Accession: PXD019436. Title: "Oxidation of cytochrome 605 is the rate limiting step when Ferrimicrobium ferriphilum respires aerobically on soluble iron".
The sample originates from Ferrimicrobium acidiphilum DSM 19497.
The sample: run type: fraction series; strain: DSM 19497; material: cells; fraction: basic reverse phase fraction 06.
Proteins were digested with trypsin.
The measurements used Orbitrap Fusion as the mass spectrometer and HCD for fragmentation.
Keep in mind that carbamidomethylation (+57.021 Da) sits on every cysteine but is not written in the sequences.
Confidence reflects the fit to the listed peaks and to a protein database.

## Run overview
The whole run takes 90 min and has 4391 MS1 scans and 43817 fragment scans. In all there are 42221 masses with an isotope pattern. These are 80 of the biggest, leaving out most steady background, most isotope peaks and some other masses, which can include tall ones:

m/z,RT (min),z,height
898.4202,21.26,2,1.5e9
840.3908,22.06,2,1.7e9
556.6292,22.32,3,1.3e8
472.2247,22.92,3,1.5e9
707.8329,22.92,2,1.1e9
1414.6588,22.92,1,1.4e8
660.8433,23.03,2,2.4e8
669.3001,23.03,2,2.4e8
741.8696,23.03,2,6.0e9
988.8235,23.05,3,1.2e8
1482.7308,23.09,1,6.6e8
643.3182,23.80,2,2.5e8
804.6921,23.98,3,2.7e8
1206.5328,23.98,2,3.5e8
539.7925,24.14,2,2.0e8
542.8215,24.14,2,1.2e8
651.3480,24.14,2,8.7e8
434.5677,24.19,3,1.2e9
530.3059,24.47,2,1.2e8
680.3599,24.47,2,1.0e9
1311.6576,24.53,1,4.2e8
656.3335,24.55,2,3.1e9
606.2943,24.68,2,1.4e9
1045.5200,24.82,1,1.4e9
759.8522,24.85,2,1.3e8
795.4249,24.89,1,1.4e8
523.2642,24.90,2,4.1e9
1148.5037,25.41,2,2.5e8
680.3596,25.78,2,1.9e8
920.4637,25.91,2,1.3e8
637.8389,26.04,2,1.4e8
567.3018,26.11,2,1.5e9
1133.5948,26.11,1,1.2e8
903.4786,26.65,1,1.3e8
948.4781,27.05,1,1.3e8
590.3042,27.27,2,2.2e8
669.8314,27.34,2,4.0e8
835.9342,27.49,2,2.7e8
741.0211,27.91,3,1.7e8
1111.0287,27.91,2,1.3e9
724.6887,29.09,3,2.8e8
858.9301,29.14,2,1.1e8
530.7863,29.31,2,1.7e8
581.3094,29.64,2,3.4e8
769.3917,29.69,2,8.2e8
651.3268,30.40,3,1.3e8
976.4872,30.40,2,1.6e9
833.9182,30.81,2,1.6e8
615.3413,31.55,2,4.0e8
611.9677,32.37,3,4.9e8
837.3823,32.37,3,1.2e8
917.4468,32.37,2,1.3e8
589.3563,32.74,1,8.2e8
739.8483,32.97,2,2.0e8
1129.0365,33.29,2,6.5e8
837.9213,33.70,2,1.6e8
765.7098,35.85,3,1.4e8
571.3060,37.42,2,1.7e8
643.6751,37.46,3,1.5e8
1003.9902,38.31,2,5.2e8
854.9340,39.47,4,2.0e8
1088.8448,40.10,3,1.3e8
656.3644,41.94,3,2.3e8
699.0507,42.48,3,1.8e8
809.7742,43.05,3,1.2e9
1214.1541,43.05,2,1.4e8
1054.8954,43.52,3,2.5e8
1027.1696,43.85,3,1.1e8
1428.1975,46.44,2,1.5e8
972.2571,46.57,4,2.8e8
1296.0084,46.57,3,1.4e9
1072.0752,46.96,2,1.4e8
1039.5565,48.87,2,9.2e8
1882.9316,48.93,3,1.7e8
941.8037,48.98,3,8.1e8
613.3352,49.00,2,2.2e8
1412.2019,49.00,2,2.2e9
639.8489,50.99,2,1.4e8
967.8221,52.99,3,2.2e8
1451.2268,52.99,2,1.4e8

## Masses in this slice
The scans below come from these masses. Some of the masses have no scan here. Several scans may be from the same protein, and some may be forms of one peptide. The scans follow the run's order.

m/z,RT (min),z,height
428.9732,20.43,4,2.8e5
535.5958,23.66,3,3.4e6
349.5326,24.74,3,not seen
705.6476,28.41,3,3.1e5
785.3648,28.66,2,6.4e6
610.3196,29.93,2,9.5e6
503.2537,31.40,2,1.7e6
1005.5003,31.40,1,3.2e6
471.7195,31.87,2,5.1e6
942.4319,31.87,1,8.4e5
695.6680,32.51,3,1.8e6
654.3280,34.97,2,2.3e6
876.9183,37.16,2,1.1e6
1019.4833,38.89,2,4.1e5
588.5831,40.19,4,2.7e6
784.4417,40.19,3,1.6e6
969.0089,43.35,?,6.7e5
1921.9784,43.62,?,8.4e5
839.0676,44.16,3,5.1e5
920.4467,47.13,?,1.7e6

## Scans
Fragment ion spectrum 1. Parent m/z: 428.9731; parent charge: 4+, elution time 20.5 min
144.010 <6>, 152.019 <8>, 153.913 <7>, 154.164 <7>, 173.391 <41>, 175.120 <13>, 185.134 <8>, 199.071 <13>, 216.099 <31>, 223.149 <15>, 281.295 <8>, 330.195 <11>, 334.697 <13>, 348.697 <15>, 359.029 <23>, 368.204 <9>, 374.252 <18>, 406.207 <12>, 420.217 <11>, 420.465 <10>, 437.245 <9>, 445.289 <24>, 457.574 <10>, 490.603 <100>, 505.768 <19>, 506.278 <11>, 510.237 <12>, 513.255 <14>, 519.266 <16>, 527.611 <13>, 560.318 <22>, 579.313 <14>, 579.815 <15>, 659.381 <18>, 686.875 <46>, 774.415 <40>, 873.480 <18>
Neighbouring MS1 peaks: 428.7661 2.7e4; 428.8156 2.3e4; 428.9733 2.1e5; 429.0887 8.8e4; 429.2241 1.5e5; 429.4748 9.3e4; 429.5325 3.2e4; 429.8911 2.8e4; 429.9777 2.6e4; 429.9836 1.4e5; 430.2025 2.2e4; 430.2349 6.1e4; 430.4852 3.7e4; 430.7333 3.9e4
First choice: NEPSKFHVDVDAAKR
Probability: 99%
Interpreted peaks: 175.120: y1, 216.099: a2, 223.149: y4 2+, 330.195: y6 2+, 368.204: y13 4+, 374.252: y3, 437.245: y8 2+, 445.289: y4, 490.603: y13 3+, 505.768: y9 2+, 560.318: y5, 579.313: y10 2+, 579.815: y10 2+ 13C, 659.381: y6, 686.875: y12 2+, 774.415: y7, 873.480: y8

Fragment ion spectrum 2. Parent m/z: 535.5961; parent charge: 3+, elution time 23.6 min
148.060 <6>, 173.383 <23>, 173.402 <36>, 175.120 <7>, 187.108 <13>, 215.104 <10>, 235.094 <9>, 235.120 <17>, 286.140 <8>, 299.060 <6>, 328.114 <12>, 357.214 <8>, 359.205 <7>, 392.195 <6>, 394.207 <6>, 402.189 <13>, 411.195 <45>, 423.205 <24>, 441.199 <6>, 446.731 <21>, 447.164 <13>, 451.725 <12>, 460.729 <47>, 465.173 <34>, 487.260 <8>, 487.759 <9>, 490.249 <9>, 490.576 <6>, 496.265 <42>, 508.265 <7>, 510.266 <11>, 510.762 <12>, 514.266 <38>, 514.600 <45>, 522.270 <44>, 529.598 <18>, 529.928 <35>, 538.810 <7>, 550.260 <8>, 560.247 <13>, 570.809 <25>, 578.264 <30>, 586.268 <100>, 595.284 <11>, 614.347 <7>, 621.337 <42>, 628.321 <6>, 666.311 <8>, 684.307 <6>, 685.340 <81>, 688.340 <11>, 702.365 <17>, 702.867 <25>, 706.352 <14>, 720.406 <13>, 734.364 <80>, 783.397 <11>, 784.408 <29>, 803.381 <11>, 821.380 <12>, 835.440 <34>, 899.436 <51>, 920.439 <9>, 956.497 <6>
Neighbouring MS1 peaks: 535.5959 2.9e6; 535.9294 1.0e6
First choice: HPDDLKDVVYTM(+15.99)R
Probability: 99%
Interpreted peaks: 175.120: y1, 187.108: int. DV-CO, 215.104: int. DV, 235.120: b2, 328.114: int. PDD, 357.214: int. DLK, 359.205: y3-CH4SO, 402.189: b7-H2O 2+, 411.195: b7 2+, 423.205: y3, 441.199: int. PDDL, 447.164: b4-H2O, 451.725: b8-H2O 2+, 460.729: b8 2+, 465.173: b4, 510.266: b9 2+, 514.266: y8 2+, 522.270: y4-CH4SO, 529.598: prec-H2O 3+, 529.928: prec-NH3 3+, 538.810: y9-CH4SO 2+, 550.260: a5, 560.247: b5-H2O, 570.809: y9 2+, 578.264: b5, 586.268: y4, 621.337: y5-CH4SO, 628.321: y10 2+, 685.340: y5, 688.340: b6-H2O, 702.365: y12-CH4SO 2+, 702.867: y12-CH4SO 2+ 13C, 706.352: b6, 720.406: y6-CH4SO, 734.364: y12 2+, 784.408: y6, 803.381: b7-H2O, 821.380: b7, 899.436: y7, 920.439: b8

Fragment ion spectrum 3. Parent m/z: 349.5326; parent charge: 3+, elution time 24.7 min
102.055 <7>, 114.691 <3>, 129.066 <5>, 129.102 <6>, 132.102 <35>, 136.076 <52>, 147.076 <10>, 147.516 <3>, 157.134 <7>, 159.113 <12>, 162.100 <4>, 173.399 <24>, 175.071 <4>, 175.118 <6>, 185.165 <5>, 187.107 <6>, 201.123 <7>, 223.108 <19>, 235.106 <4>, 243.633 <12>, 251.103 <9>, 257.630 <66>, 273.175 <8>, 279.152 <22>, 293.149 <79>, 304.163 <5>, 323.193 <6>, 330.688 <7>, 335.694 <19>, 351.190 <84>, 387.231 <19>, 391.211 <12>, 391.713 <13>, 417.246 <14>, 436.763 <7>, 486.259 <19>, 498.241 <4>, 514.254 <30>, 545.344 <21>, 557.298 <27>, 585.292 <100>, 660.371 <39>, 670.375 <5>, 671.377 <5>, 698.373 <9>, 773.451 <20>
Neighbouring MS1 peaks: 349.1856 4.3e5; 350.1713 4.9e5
First choice: SSVLDKLER
Probability: 99%
Interpreted peaks: 102.055: immonium E, 147.076: a2, 175.071: b2, 175.118: y1, 273.175: y4 2+, 304.163: y2, 330.688: y5 2+, 387.231: b4, 417.246: y3, 436.763: y7 2+, 545.344: y4, 660.371: y5, 773.451: y6

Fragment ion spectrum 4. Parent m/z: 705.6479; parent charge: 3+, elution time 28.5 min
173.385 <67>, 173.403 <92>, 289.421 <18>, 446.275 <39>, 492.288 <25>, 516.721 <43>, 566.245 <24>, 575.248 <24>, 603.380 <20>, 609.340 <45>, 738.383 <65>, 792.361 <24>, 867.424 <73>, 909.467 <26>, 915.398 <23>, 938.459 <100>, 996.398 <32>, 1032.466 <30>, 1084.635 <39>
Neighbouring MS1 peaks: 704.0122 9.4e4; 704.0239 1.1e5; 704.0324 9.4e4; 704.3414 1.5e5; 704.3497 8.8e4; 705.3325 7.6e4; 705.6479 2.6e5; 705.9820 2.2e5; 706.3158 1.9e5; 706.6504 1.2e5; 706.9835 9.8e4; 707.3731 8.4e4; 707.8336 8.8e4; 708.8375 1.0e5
First choice: EGM(+15.99)QLHGGMGYAEEYAISR
Probability: 45%
Other contenders: EGMQLHGGM(+15.99)GYAEEYAISR 40%
Same sequence; the site is what is uncertain.
Interpreted peaks for the first candidate: 446.275: y4, 575.248: b5, 609.340: y5, 738.383: y6, 867.424: y7, 938.459: y8, 996.398: b10-H2O

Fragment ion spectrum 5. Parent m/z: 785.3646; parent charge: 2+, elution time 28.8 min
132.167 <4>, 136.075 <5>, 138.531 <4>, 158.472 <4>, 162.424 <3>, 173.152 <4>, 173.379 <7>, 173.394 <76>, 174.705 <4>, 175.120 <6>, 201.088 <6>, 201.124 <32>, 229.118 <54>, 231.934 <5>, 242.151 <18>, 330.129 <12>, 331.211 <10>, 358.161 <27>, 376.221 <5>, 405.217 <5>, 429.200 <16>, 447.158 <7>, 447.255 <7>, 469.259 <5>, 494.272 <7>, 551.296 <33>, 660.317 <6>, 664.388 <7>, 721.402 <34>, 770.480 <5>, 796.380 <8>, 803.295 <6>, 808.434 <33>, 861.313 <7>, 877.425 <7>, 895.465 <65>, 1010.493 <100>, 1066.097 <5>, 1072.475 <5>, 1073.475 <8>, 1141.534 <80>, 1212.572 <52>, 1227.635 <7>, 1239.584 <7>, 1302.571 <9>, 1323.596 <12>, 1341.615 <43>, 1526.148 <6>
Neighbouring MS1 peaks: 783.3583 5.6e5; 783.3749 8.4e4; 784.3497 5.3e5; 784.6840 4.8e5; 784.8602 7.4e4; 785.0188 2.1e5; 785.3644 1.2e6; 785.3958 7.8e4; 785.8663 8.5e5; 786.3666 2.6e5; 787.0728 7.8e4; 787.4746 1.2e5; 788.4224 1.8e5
First choice: VEEAMDSSGLGYGVR
Probability: 99%
Interpreted peaks: 136.075: immonium Y, 175.120: y1, 201.088: int. EA, 201.124: a2, 229.118: b2, 330.129: int. EEA, 331.211: y3, 358.161: b3, 429.200: b4, 447.158: int. EAMD, 494.272: y4, 551.296: y5, 721.402: y7, 808.434: y8, 895.465: y9, 1010.493: y10, 1141.534: y11, 1212.572: y12, 1323.596: y13-H2O, 1341.615: y13

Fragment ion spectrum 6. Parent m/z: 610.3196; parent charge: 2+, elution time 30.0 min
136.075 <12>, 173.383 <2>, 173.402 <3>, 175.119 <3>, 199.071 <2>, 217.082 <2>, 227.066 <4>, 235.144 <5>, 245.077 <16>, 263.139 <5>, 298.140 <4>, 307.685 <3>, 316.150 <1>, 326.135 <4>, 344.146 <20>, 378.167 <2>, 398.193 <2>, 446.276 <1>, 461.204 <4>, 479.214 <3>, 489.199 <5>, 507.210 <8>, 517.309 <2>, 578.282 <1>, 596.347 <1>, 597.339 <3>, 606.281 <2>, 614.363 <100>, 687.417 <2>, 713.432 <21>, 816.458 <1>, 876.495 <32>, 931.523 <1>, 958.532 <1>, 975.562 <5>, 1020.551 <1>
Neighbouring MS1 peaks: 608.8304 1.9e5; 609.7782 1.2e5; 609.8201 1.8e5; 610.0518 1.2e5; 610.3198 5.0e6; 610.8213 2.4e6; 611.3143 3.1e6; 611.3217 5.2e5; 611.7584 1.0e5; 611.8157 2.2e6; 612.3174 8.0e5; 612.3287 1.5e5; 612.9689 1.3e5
First choice: EDVYVPASLAR
Probability: 99%
Interpreted peaks: 136.075: immonium Y, 175.119: y1, 217.082: a2, 227.066: b2-H2O, 235.144: int. VY-CO, 245.077: b2, 263.139: int. VY, 307.685: y6 2+, 316.150: a3, 326.135: b3-H2O, 344.146: b3, 378.167: int. DVY, 446.276: y4, 479.214: a4, 489.199: b4-H2O, 507.210: b4, 517.309: y5, 578.282: a5, 596.347: y6-H2O, 597.339: y6-NH3, 606.281: b5, 614.363: y6, 713.432: y7, 876.495: y8, 958.532: y9-NH3, 975.562: y9

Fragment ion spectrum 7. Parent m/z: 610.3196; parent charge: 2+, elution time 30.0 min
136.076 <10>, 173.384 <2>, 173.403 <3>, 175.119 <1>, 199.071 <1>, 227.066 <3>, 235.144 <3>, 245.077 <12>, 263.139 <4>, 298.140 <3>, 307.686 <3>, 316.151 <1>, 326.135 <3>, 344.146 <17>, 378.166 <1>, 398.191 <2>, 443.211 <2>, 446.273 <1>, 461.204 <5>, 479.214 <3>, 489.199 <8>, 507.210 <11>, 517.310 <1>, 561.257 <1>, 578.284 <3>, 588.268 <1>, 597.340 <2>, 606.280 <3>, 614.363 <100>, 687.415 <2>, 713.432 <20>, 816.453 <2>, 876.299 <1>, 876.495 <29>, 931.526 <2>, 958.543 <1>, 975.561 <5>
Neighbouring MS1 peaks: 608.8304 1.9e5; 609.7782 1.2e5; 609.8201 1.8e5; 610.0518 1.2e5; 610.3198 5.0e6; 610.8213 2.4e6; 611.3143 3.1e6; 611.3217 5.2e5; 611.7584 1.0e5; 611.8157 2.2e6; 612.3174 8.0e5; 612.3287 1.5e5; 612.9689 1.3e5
Same precursor as scan 6 and at about the same time. Recurring here: scan 6's y1, y4, y5, y6, y6 2+, y7, y8 and y9.
First choice: EDVYVPASLAR
Probability: 99%
Interpreted peaks: 136.076: immonium Y, 175.119: y1, 227.066: b2-H2O, 235.144: int. VY-CO, 245.077: b2, 263.139: int. VY, 307.686: y6 2+, 316.151: a3, 326.135: b3-H2O, 344.146: b3, 378.166: int. DVY, 446.273: y4, 479.214: a4, 489.199: b4-H2O, 507.210: b4, 517.310: y5, 578.284: a5, 588.268: b5-H2O, 597.340: y6-NH3, 606.280: b5, 614.363: y6, 713.432: y7, 876.495: y8, 958.543: y9-NH3, 975.561: y9

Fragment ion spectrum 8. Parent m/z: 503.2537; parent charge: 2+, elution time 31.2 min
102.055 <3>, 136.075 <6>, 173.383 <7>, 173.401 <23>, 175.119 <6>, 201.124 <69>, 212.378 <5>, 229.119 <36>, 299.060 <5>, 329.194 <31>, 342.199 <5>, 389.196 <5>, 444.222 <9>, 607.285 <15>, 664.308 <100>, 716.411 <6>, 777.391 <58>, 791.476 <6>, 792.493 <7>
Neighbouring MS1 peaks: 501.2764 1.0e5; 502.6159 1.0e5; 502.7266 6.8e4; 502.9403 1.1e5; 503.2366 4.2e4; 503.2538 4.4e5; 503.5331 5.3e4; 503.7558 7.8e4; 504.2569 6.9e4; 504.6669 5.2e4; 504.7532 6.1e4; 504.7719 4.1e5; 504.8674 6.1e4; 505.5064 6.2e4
First choice: DLLGYDGPR
Probability: 99%
Interpreted peaks: 136.075: immonium Y, 175.119: y1, 201.124: a2, 229.119: b2, 329.194: y3, 342.199: b3, 389.196: y7 2+, 444.222: y4, 607.285: y5, 664.308: y6, 777.391: y7

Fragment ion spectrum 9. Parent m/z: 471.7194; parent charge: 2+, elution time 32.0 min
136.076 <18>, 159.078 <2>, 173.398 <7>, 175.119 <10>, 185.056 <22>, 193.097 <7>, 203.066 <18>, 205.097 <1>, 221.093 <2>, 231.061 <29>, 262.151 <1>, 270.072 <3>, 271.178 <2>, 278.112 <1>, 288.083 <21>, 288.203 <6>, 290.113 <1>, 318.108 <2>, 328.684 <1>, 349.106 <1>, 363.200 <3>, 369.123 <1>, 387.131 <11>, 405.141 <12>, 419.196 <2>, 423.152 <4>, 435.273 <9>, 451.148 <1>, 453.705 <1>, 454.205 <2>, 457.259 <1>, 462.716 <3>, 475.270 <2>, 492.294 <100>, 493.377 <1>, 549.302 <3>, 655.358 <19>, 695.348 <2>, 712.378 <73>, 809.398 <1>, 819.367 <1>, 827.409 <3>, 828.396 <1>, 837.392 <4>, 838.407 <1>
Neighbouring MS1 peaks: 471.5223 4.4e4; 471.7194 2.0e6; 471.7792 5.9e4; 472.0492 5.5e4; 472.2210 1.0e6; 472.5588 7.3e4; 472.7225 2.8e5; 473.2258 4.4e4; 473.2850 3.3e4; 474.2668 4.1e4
First choice: DDGYGFLR
Probability: 99%
Interpreted peaks: 136.076: immonium Y, 175.119: y1, 193.097: int. GY-CO, 203.066: a2, 205.097: int. GF, 221.093: int. GY, 231.061: b2, 270.072: b3-H2O, 271.178: y2-NH3, 278.112: int. GYG, 288.083: b3, 288.203: y2, 423.152: a4, 435.273: y3, 451.148: b4, 462.716: prec-H2O 2+, 475.270: y4-NH3, 492.294: y4, 655.358: y5, 695.348: y6-NH3, 712.378: y6, 809.398: y7-H2O, 827.409: y7

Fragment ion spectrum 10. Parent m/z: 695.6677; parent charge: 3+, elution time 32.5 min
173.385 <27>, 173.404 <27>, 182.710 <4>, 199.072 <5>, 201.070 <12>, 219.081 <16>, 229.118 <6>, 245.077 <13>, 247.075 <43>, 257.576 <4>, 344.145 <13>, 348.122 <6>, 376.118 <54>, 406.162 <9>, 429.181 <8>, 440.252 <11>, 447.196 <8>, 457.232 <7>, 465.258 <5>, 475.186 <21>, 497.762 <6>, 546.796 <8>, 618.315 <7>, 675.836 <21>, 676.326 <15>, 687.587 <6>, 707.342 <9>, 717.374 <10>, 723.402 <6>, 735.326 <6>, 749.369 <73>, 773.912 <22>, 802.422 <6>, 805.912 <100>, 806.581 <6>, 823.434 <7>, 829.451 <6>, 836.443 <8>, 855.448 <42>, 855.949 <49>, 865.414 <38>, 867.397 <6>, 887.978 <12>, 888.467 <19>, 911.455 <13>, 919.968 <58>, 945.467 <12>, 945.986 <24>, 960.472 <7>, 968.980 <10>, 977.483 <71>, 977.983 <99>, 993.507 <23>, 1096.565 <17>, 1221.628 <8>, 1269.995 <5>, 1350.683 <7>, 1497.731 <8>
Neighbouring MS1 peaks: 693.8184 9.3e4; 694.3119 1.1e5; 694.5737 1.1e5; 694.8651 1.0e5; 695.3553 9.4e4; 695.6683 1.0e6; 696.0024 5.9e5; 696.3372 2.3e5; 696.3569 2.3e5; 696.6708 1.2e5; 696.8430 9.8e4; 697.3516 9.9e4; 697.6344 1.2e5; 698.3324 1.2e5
First choice: MDEVIFEEVKGTGNM(+15.99)ELK
Probability: 99%
Interpreted peaks: 219.081: a2, 229.118: int. EV, 245.077: int. DE, 247.075: b2, 344.145: int. DEV, 348.122: a3, 376.118: b3, 406.162: int. FEE, 457.232: int. DEVI, 475.186: b4, 546.796: y10 2+, 675.836: y12 2+, 707.342: y6, 717.374: y13-CH4SO 2+, 749.369: y13 2+, 773.912: y14-CH4SO 2+, 805.912: y14 2+, 855.448: y15 2+, 855.949: y15 2+ 13C, 865.414: y8, 911.455: y16-NH3 2+, 919.968: y16 2+, 968.980: y17-NH3 2+, 977.483: y17 2+, 977.983: y17 2+ 13C, 993.507: y9, 1221.628: y11, 1497.731: y13

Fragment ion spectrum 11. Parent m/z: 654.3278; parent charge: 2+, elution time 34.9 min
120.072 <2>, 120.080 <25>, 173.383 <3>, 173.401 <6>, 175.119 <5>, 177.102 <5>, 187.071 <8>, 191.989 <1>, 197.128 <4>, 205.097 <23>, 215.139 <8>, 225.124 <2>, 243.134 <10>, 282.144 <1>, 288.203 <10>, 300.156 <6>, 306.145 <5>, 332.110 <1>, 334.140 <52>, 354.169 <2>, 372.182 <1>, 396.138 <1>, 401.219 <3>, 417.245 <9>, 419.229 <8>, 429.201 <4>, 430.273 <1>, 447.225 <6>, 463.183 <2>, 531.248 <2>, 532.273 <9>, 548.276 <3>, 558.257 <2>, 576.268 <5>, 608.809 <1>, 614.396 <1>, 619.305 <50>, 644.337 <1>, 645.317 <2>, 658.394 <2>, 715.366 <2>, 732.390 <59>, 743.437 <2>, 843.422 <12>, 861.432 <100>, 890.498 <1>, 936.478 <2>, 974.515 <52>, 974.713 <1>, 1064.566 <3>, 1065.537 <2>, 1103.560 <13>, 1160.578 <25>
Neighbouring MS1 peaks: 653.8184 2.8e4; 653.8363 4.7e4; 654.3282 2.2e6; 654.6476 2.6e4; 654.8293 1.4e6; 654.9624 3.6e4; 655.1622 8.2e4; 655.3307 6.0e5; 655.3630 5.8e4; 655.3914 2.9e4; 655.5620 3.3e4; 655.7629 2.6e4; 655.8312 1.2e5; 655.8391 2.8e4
First choice: FGEIELSDQ(+0.98)LR
Probability: 99%
Interpreted peaks: 120.080: immonium F, 175.119: y1, 177.102: a2, 187.071: int. GE, 205.097: b2, 215.139: int. EI-CO, 225.124: int. EI-H2O, 243.134: int. EI, 282.144: int. GEI-H2O, 288.203: y2, 300.156: int. GEI, 306.145: a3, 332.110: int. SDQ(+0.98), 334.140: b3, 417.245: y3, 419.229: a4, 429.201: int. GEIE, 447.225: b4, 532.273: y4, 548.276: a5, 558.257: b5-H2O, 576.268: b5, 619.305: y5, 645.317: prec-H2O 2+, 715.366: y6-NH3, 732.390: y6, 843.422: y7-H2O, 861.432: y7, 974.515: y8, 1103.560: y9, 1160.578: y10

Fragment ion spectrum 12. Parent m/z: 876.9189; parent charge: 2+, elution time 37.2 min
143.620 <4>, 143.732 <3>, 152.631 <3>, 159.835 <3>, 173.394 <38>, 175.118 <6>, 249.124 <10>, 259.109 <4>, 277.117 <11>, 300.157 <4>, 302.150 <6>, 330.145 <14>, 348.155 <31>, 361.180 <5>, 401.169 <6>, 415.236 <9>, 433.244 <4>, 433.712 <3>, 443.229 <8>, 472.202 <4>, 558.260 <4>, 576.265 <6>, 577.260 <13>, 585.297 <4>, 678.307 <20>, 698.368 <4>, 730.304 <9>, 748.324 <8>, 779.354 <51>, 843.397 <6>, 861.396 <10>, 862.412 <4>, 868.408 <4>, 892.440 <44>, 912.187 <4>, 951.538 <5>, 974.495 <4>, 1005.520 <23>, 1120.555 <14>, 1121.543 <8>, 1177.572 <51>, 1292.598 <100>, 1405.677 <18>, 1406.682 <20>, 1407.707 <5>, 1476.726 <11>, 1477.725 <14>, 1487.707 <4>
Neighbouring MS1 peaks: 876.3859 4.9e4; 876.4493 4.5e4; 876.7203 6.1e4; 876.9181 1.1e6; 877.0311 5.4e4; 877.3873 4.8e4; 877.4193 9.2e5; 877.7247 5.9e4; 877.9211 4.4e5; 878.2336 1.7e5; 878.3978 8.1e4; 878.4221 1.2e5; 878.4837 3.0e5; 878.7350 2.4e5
First choice: EFAIDGDLLTTSEADR
Probability: 99%
Interpreted peaks: 175.118: y1, 249.124: a2, 259.109: b2-H2O, 277.117: b2, 300.157: int. AID, 330.145: b3-H2O, 348.155: b3, 361.180: y3, 401.169: int. IDGD, 443.229: b4-H2O, 558.260: b5-H2O, 576.265: b5, 577.260: y5, 678.307: y6, 730.304: b7-H2O, 748.324: b7, 779.354: y7, 843.397: b8-H2O, 861.396: b8, 868.408: prec-NH3 2+, 892.440: y8, 974.495: b9, 1005.520: y9, 1120.555: y10, 1177.572: y11, 1292.598: y12, 1405.677: y13, 1406.682: y13 13C, 1476.726: y14, 1477.725: y14 13C

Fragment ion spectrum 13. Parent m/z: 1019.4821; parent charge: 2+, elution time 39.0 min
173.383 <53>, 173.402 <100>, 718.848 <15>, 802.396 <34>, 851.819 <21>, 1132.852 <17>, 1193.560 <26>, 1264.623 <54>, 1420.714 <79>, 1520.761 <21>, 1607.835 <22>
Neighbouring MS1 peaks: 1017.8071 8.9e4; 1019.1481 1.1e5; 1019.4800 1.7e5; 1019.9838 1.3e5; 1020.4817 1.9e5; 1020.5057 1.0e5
First choice: AGDGMSVGVAEYVAQEELGR
Probability: 60%
Interpreted peaks: 802.396: y7, 1193.560: y10, 1264.623: y11, 1420.714: y13

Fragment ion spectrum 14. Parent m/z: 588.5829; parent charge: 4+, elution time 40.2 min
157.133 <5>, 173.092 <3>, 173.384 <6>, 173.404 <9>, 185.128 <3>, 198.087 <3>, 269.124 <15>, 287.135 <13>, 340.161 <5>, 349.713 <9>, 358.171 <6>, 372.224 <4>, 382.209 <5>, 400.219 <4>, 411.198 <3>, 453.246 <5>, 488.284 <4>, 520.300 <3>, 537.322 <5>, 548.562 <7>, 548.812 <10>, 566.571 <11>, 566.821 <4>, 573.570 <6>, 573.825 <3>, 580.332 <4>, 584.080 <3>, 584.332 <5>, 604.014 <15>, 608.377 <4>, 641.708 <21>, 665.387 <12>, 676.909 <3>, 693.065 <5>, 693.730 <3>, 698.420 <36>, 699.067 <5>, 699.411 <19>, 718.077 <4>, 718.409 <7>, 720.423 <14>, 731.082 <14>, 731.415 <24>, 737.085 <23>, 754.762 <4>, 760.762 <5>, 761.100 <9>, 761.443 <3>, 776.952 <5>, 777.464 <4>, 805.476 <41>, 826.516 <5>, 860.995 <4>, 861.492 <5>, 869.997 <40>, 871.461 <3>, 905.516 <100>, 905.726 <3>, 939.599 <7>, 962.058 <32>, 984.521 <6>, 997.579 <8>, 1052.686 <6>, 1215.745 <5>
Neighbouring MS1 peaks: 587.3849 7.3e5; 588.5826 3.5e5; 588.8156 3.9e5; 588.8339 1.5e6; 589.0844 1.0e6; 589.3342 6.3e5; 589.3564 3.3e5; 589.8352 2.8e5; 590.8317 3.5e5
First choice: AAGGTAIAEGISHYILKPLIAER
Probability: 99%
Interpreted peaks: 157.133: int. AI-CO, 173.092: int. TA, 185.128: int. AI, 287.135: y2-NH3, 340.161: b5-H2O, 349.713: y6 2+, 358.171: b5, 411.198: b6-H2O, 488.284: y4, 537.322: y14 3+, 580.332: y15 3+, 584.080: prec-H2O 4+, 584.332: prec-H2O 4+ 13C, 604.014: y16 3+, 608.377: y10 2+, 641.708: y17 3+, 665.387: y18 3+, 676.909: y11 2+, 698.420: y6, 699.067: y19 3+, 718.077: y20 3+, 718.409: y20 3+ 13C, 720.423: y12 2+, 737.085: y21 3+, 760.762: y22 3+, 761.100: y22 3+ 13C, 805.476: y14 2+, 826.516: y7, 860.995: y15-H2O 2+, 861.492: y15-NH3 2+, 869.997: y15 2+, 905.516: y16 2+, 939.599: y8, 962.058: y17 2+, 997.579: y18 2+, 1052.686: y9, 1215.745: y10

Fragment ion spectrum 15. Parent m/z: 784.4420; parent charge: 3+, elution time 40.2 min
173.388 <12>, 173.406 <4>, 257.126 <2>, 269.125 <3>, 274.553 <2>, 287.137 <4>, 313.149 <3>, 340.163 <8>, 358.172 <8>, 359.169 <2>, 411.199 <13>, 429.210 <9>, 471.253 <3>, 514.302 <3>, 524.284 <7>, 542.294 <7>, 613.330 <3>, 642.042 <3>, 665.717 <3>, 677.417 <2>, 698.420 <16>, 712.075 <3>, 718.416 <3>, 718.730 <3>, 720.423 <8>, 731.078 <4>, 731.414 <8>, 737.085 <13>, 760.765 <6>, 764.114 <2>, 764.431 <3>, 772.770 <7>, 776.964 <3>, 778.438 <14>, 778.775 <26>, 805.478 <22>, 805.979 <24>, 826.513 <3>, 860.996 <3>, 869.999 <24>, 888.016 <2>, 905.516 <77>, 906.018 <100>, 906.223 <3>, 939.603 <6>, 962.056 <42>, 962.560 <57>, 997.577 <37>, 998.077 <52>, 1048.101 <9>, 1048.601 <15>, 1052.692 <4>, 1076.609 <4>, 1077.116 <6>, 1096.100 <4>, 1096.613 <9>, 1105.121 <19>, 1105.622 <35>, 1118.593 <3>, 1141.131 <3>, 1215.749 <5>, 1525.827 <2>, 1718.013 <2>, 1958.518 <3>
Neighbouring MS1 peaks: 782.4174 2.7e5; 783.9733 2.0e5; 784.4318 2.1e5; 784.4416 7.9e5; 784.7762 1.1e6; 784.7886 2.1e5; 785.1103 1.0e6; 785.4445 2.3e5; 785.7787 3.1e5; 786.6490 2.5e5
The same neutral mass as scan 14, at another charge and at about the same time. Shared peaks include scan 14's y12 2+, y14 2+, y15 2+, y16 2+, y17 2+, y18 2+, y21 3+ and y22 3+.
First choice: AAGGTAIAEGISHYILKPLIAER
Probability: 99%
Interpreted peaks: 257.126: b4, 287.137: y2-NH3, 340.163: b5-H2O, 358.172: b5, 411.199: b6-H2O, 429.210: b6, 471.253: y4-NH3, 514.302: a7, 524.284: b7-H2O, 542.294: b7, 613.330: b8, 698.420: y6, 720.423: y12 2+, 737.085: y21 3+, 760.765: y22 3+, 776.964: y13 2+, 778.438: prec-H2O 3+, 778.775: prec-H2O 3+ 13C, 805.478: y14 2+, 805.979: y14 2+ 13C, 826.513: y7, 860.996: y15-H2O 2+, 869.999: y15 2+, 905.516: y16 2+, 906.018: y16 2+ 13C, 939.603: y8, 962.056: y17 2+, 962.560: y17 2+ 13C, 997.577: y18 2+, 998.077: y18 2+ 13C, 1048.101: y19 2+, 1048.601: y19 2+ 13C, 1052.692: y9, 1076.609: y20 2+, 1077.116: y20 2+ 13C, 1096.613: y21-NH3 2+, 1105.121: y21 2+, 1105.622: y21 2+ 13C, 1215.749: y10

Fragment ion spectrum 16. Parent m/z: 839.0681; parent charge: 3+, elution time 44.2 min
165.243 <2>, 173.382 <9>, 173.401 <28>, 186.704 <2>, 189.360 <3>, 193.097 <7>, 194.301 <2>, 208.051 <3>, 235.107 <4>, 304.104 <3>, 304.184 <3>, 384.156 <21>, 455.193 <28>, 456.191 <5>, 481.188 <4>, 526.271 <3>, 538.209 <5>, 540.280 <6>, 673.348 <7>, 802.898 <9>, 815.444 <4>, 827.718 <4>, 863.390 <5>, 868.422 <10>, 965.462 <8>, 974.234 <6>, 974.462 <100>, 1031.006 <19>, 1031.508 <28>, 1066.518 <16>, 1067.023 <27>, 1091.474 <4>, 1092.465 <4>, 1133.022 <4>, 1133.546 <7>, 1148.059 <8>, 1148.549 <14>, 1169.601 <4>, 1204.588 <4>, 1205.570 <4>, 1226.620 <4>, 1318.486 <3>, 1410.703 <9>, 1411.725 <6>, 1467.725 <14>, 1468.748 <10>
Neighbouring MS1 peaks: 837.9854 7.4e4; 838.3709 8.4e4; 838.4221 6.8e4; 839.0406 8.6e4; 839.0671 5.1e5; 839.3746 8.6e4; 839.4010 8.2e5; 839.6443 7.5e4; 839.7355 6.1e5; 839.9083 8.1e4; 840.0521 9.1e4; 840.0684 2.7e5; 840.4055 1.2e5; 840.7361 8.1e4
First choice: GYYAIPDMHGPSGPTNALFGFFR
Probability: 99%
Interpreted peaks: 193.097: a2, 235.107: int. YA, 384.156: b3, 455.193: b4, 481.188: int. PDMH, 526.271: y4, 538.209: int. PDMHG, 673.348: y5, 802.898: y15 2+, 868.422: y16 2+, 965.462: y18-H2O 2+, 974.462: y18 2+, 1031.006: y19 2+, 1031.508: y19 2+ 13C, 1066.518: y20 2+, 1067.023: y20 2+ 13C, 1148.059: y21 2+, 1169.601: y10, 1226.620: y11, 1410.703: y13, 1467.725: y14

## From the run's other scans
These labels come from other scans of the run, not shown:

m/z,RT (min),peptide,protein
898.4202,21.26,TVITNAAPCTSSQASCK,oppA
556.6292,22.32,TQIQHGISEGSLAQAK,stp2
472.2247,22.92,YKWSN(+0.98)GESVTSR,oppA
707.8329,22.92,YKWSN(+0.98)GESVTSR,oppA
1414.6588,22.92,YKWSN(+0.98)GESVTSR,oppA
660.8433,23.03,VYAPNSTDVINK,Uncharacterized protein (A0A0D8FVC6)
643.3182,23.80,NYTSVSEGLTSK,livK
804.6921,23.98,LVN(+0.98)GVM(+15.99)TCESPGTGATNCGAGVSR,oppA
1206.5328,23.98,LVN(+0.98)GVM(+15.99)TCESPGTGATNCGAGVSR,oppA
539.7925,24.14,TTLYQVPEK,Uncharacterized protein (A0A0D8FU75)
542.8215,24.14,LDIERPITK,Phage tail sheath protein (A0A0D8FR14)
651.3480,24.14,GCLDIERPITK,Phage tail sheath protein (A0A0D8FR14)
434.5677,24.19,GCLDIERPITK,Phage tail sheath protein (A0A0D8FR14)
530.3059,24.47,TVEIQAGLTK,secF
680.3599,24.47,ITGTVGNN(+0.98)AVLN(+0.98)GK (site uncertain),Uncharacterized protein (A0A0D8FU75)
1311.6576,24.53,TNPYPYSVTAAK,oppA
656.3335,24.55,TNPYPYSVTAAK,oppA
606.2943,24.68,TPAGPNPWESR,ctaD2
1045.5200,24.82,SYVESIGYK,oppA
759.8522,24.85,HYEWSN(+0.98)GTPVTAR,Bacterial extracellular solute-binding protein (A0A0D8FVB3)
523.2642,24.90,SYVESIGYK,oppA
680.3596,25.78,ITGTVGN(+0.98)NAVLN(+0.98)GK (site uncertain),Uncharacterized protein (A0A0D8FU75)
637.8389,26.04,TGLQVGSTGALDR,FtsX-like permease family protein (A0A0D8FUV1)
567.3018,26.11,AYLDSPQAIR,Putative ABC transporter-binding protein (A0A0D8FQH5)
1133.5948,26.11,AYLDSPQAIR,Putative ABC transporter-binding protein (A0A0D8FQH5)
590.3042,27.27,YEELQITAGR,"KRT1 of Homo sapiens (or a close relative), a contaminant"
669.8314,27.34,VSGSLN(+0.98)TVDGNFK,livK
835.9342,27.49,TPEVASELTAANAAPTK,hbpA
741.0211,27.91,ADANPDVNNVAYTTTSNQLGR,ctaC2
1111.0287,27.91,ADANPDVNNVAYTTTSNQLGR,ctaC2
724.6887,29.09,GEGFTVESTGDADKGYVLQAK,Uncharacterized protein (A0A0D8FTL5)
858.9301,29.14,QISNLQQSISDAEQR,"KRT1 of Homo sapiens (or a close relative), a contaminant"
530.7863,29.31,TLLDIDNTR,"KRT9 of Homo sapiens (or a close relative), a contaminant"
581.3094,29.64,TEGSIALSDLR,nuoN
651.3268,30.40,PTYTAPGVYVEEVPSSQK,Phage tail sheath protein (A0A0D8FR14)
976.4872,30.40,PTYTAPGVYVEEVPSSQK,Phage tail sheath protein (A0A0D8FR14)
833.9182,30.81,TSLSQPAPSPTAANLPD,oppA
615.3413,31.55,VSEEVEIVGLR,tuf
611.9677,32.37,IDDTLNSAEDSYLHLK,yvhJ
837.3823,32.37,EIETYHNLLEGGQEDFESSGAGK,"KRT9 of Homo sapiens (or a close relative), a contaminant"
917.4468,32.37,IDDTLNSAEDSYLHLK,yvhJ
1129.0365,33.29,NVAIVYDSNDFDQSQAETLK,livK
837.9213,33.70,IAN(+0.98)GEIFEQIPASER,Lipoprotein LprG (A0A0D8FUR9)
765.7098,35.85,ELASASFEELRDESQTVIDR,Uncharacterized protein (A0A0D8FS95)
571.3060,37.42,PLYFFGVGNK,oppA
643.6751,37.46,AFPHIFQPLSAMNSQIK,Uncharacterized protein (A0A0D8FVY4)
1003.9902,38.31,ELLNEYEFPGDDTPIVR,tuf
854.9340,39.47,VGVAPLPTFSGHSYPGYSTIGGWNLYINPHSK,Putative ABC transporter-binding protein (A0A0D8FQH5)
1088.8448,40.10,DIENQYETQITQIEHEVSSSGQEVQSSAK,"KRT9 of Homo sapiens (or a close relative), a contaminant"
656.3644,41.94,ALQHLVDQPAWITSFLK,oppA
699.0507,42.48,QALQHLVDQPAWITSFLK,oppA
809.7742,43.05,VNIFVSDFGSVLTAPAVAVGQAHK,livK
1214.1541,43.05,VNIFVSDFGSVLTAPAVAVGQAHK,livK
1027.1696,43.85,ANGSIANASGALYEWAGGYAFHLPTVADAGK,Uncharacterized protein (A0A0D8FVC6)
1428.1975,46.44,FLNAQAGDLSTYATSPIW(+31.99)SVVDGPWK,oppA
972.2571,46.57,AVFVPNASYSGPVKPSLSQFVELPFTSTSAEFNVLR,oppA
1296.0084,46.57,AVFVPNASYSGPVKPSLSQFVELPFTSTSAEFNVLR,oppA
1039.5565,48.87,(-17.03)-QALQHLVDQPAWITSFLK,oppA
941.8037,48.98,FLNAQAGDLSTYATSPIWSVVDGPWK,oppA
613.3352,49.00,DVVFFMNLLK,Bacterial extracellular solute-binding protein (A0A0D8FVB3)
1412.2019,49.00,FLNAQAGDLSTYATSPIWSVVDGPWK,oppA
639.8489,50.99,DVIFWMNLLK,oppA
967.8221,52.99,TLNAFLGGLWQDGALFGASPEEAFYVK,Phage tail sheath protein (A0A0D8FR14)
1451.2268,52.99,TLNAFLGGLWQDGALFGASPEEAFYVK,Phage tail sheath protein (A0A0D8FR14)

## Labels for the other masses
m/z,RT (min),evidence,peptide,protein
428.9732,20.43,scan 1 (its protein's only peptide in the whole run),NEPSKFHVDVDAAKR,rpsP (rests on one peptide)
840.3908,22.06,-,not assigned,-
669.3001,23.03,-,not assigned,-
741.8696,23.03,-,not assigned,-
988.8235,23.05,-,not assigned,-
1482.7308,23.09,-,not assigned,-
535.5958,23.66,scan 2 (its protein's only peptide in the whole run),HPDDLKDVVYTM(+15.99)R,Coproheme decarboxylase (A0A0D8FWF2) (rests on one peptide)
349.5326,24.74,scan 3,SSVLDKLER,ptpA2
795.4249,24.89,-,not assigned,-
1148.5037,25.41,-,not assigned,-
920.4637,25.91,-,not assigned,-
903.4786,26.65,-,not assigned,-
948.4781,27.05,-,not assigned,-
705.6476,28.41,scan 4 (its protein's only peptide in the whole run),EGM(+15.99)QLHGGMGYAEEYAISR (site uncertain),mmgC2 (rests on one peptide)
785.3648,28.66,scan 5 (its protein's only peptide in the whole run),VEEAMDSSGLGYGVR,thrB1 (rests on one peptide)
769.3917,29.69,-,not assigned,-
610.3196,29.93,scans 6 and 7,EDVYVPASLAR,rho
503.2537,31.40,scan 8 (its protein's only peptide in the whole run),DLLGYDGPR,Trehalase (A0A0D8FX71) (rests on one peptide)
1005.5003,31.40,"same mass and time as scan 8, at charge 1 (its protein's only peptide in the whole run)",DLLGYDGPR,Trehalase (A0A0D8FX71) (rests on one peptide)
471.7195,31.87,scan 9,DDGYGFLR,rho
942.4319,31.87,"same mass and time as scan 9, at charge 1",DDGYGFLR,rho
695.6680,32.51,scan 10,MDEVIFEEVKGTGNM(+15.99)ELK,rho
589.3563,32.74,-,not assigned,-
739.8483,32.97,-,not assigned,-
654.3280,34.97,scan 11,FGEIELSDQ(+0.98)LR,ptpA2
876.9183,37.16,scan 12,EFAIDGDLLTTSEADR,ptpA2
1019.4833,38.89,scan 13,AGDGMSVGVAEYVAQEELGR (uncertain),"ptpA2, if the peptide is right"
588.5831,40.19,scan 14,AAGGTAIAEGISHYILKPLIAER,bcrC
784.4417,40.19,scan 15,AAGGTAIAEGISHYILKPLIAER,bcrC
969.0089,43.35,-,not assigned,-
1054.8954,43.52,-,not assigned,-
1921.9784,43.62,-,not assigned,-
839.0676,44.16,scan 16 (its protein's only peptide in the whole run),GYYAIPDMHGPSGPTNALFGFFR,polA (rests on one peptide)
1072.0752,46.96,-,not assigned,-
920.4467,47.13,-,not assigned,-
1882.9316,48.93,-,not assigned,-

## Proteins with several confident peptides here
- Scans 3, 11 and 12: 3 peptides of Prolyl tripeptidyl peptidase (ptpA2, A0A0D8FVB9). These scans cover residues 309-324, 527-537 and 613-621 of its 697 residues. Scan 13 may belong here too.
- Scans 6, 7, 9 and 10: 3 peptides of Transcription termination factor Rho (rho, A0A0D8FWA6). These scans cover residues 232-239, 248-258 and 497-514 of its 596 residues.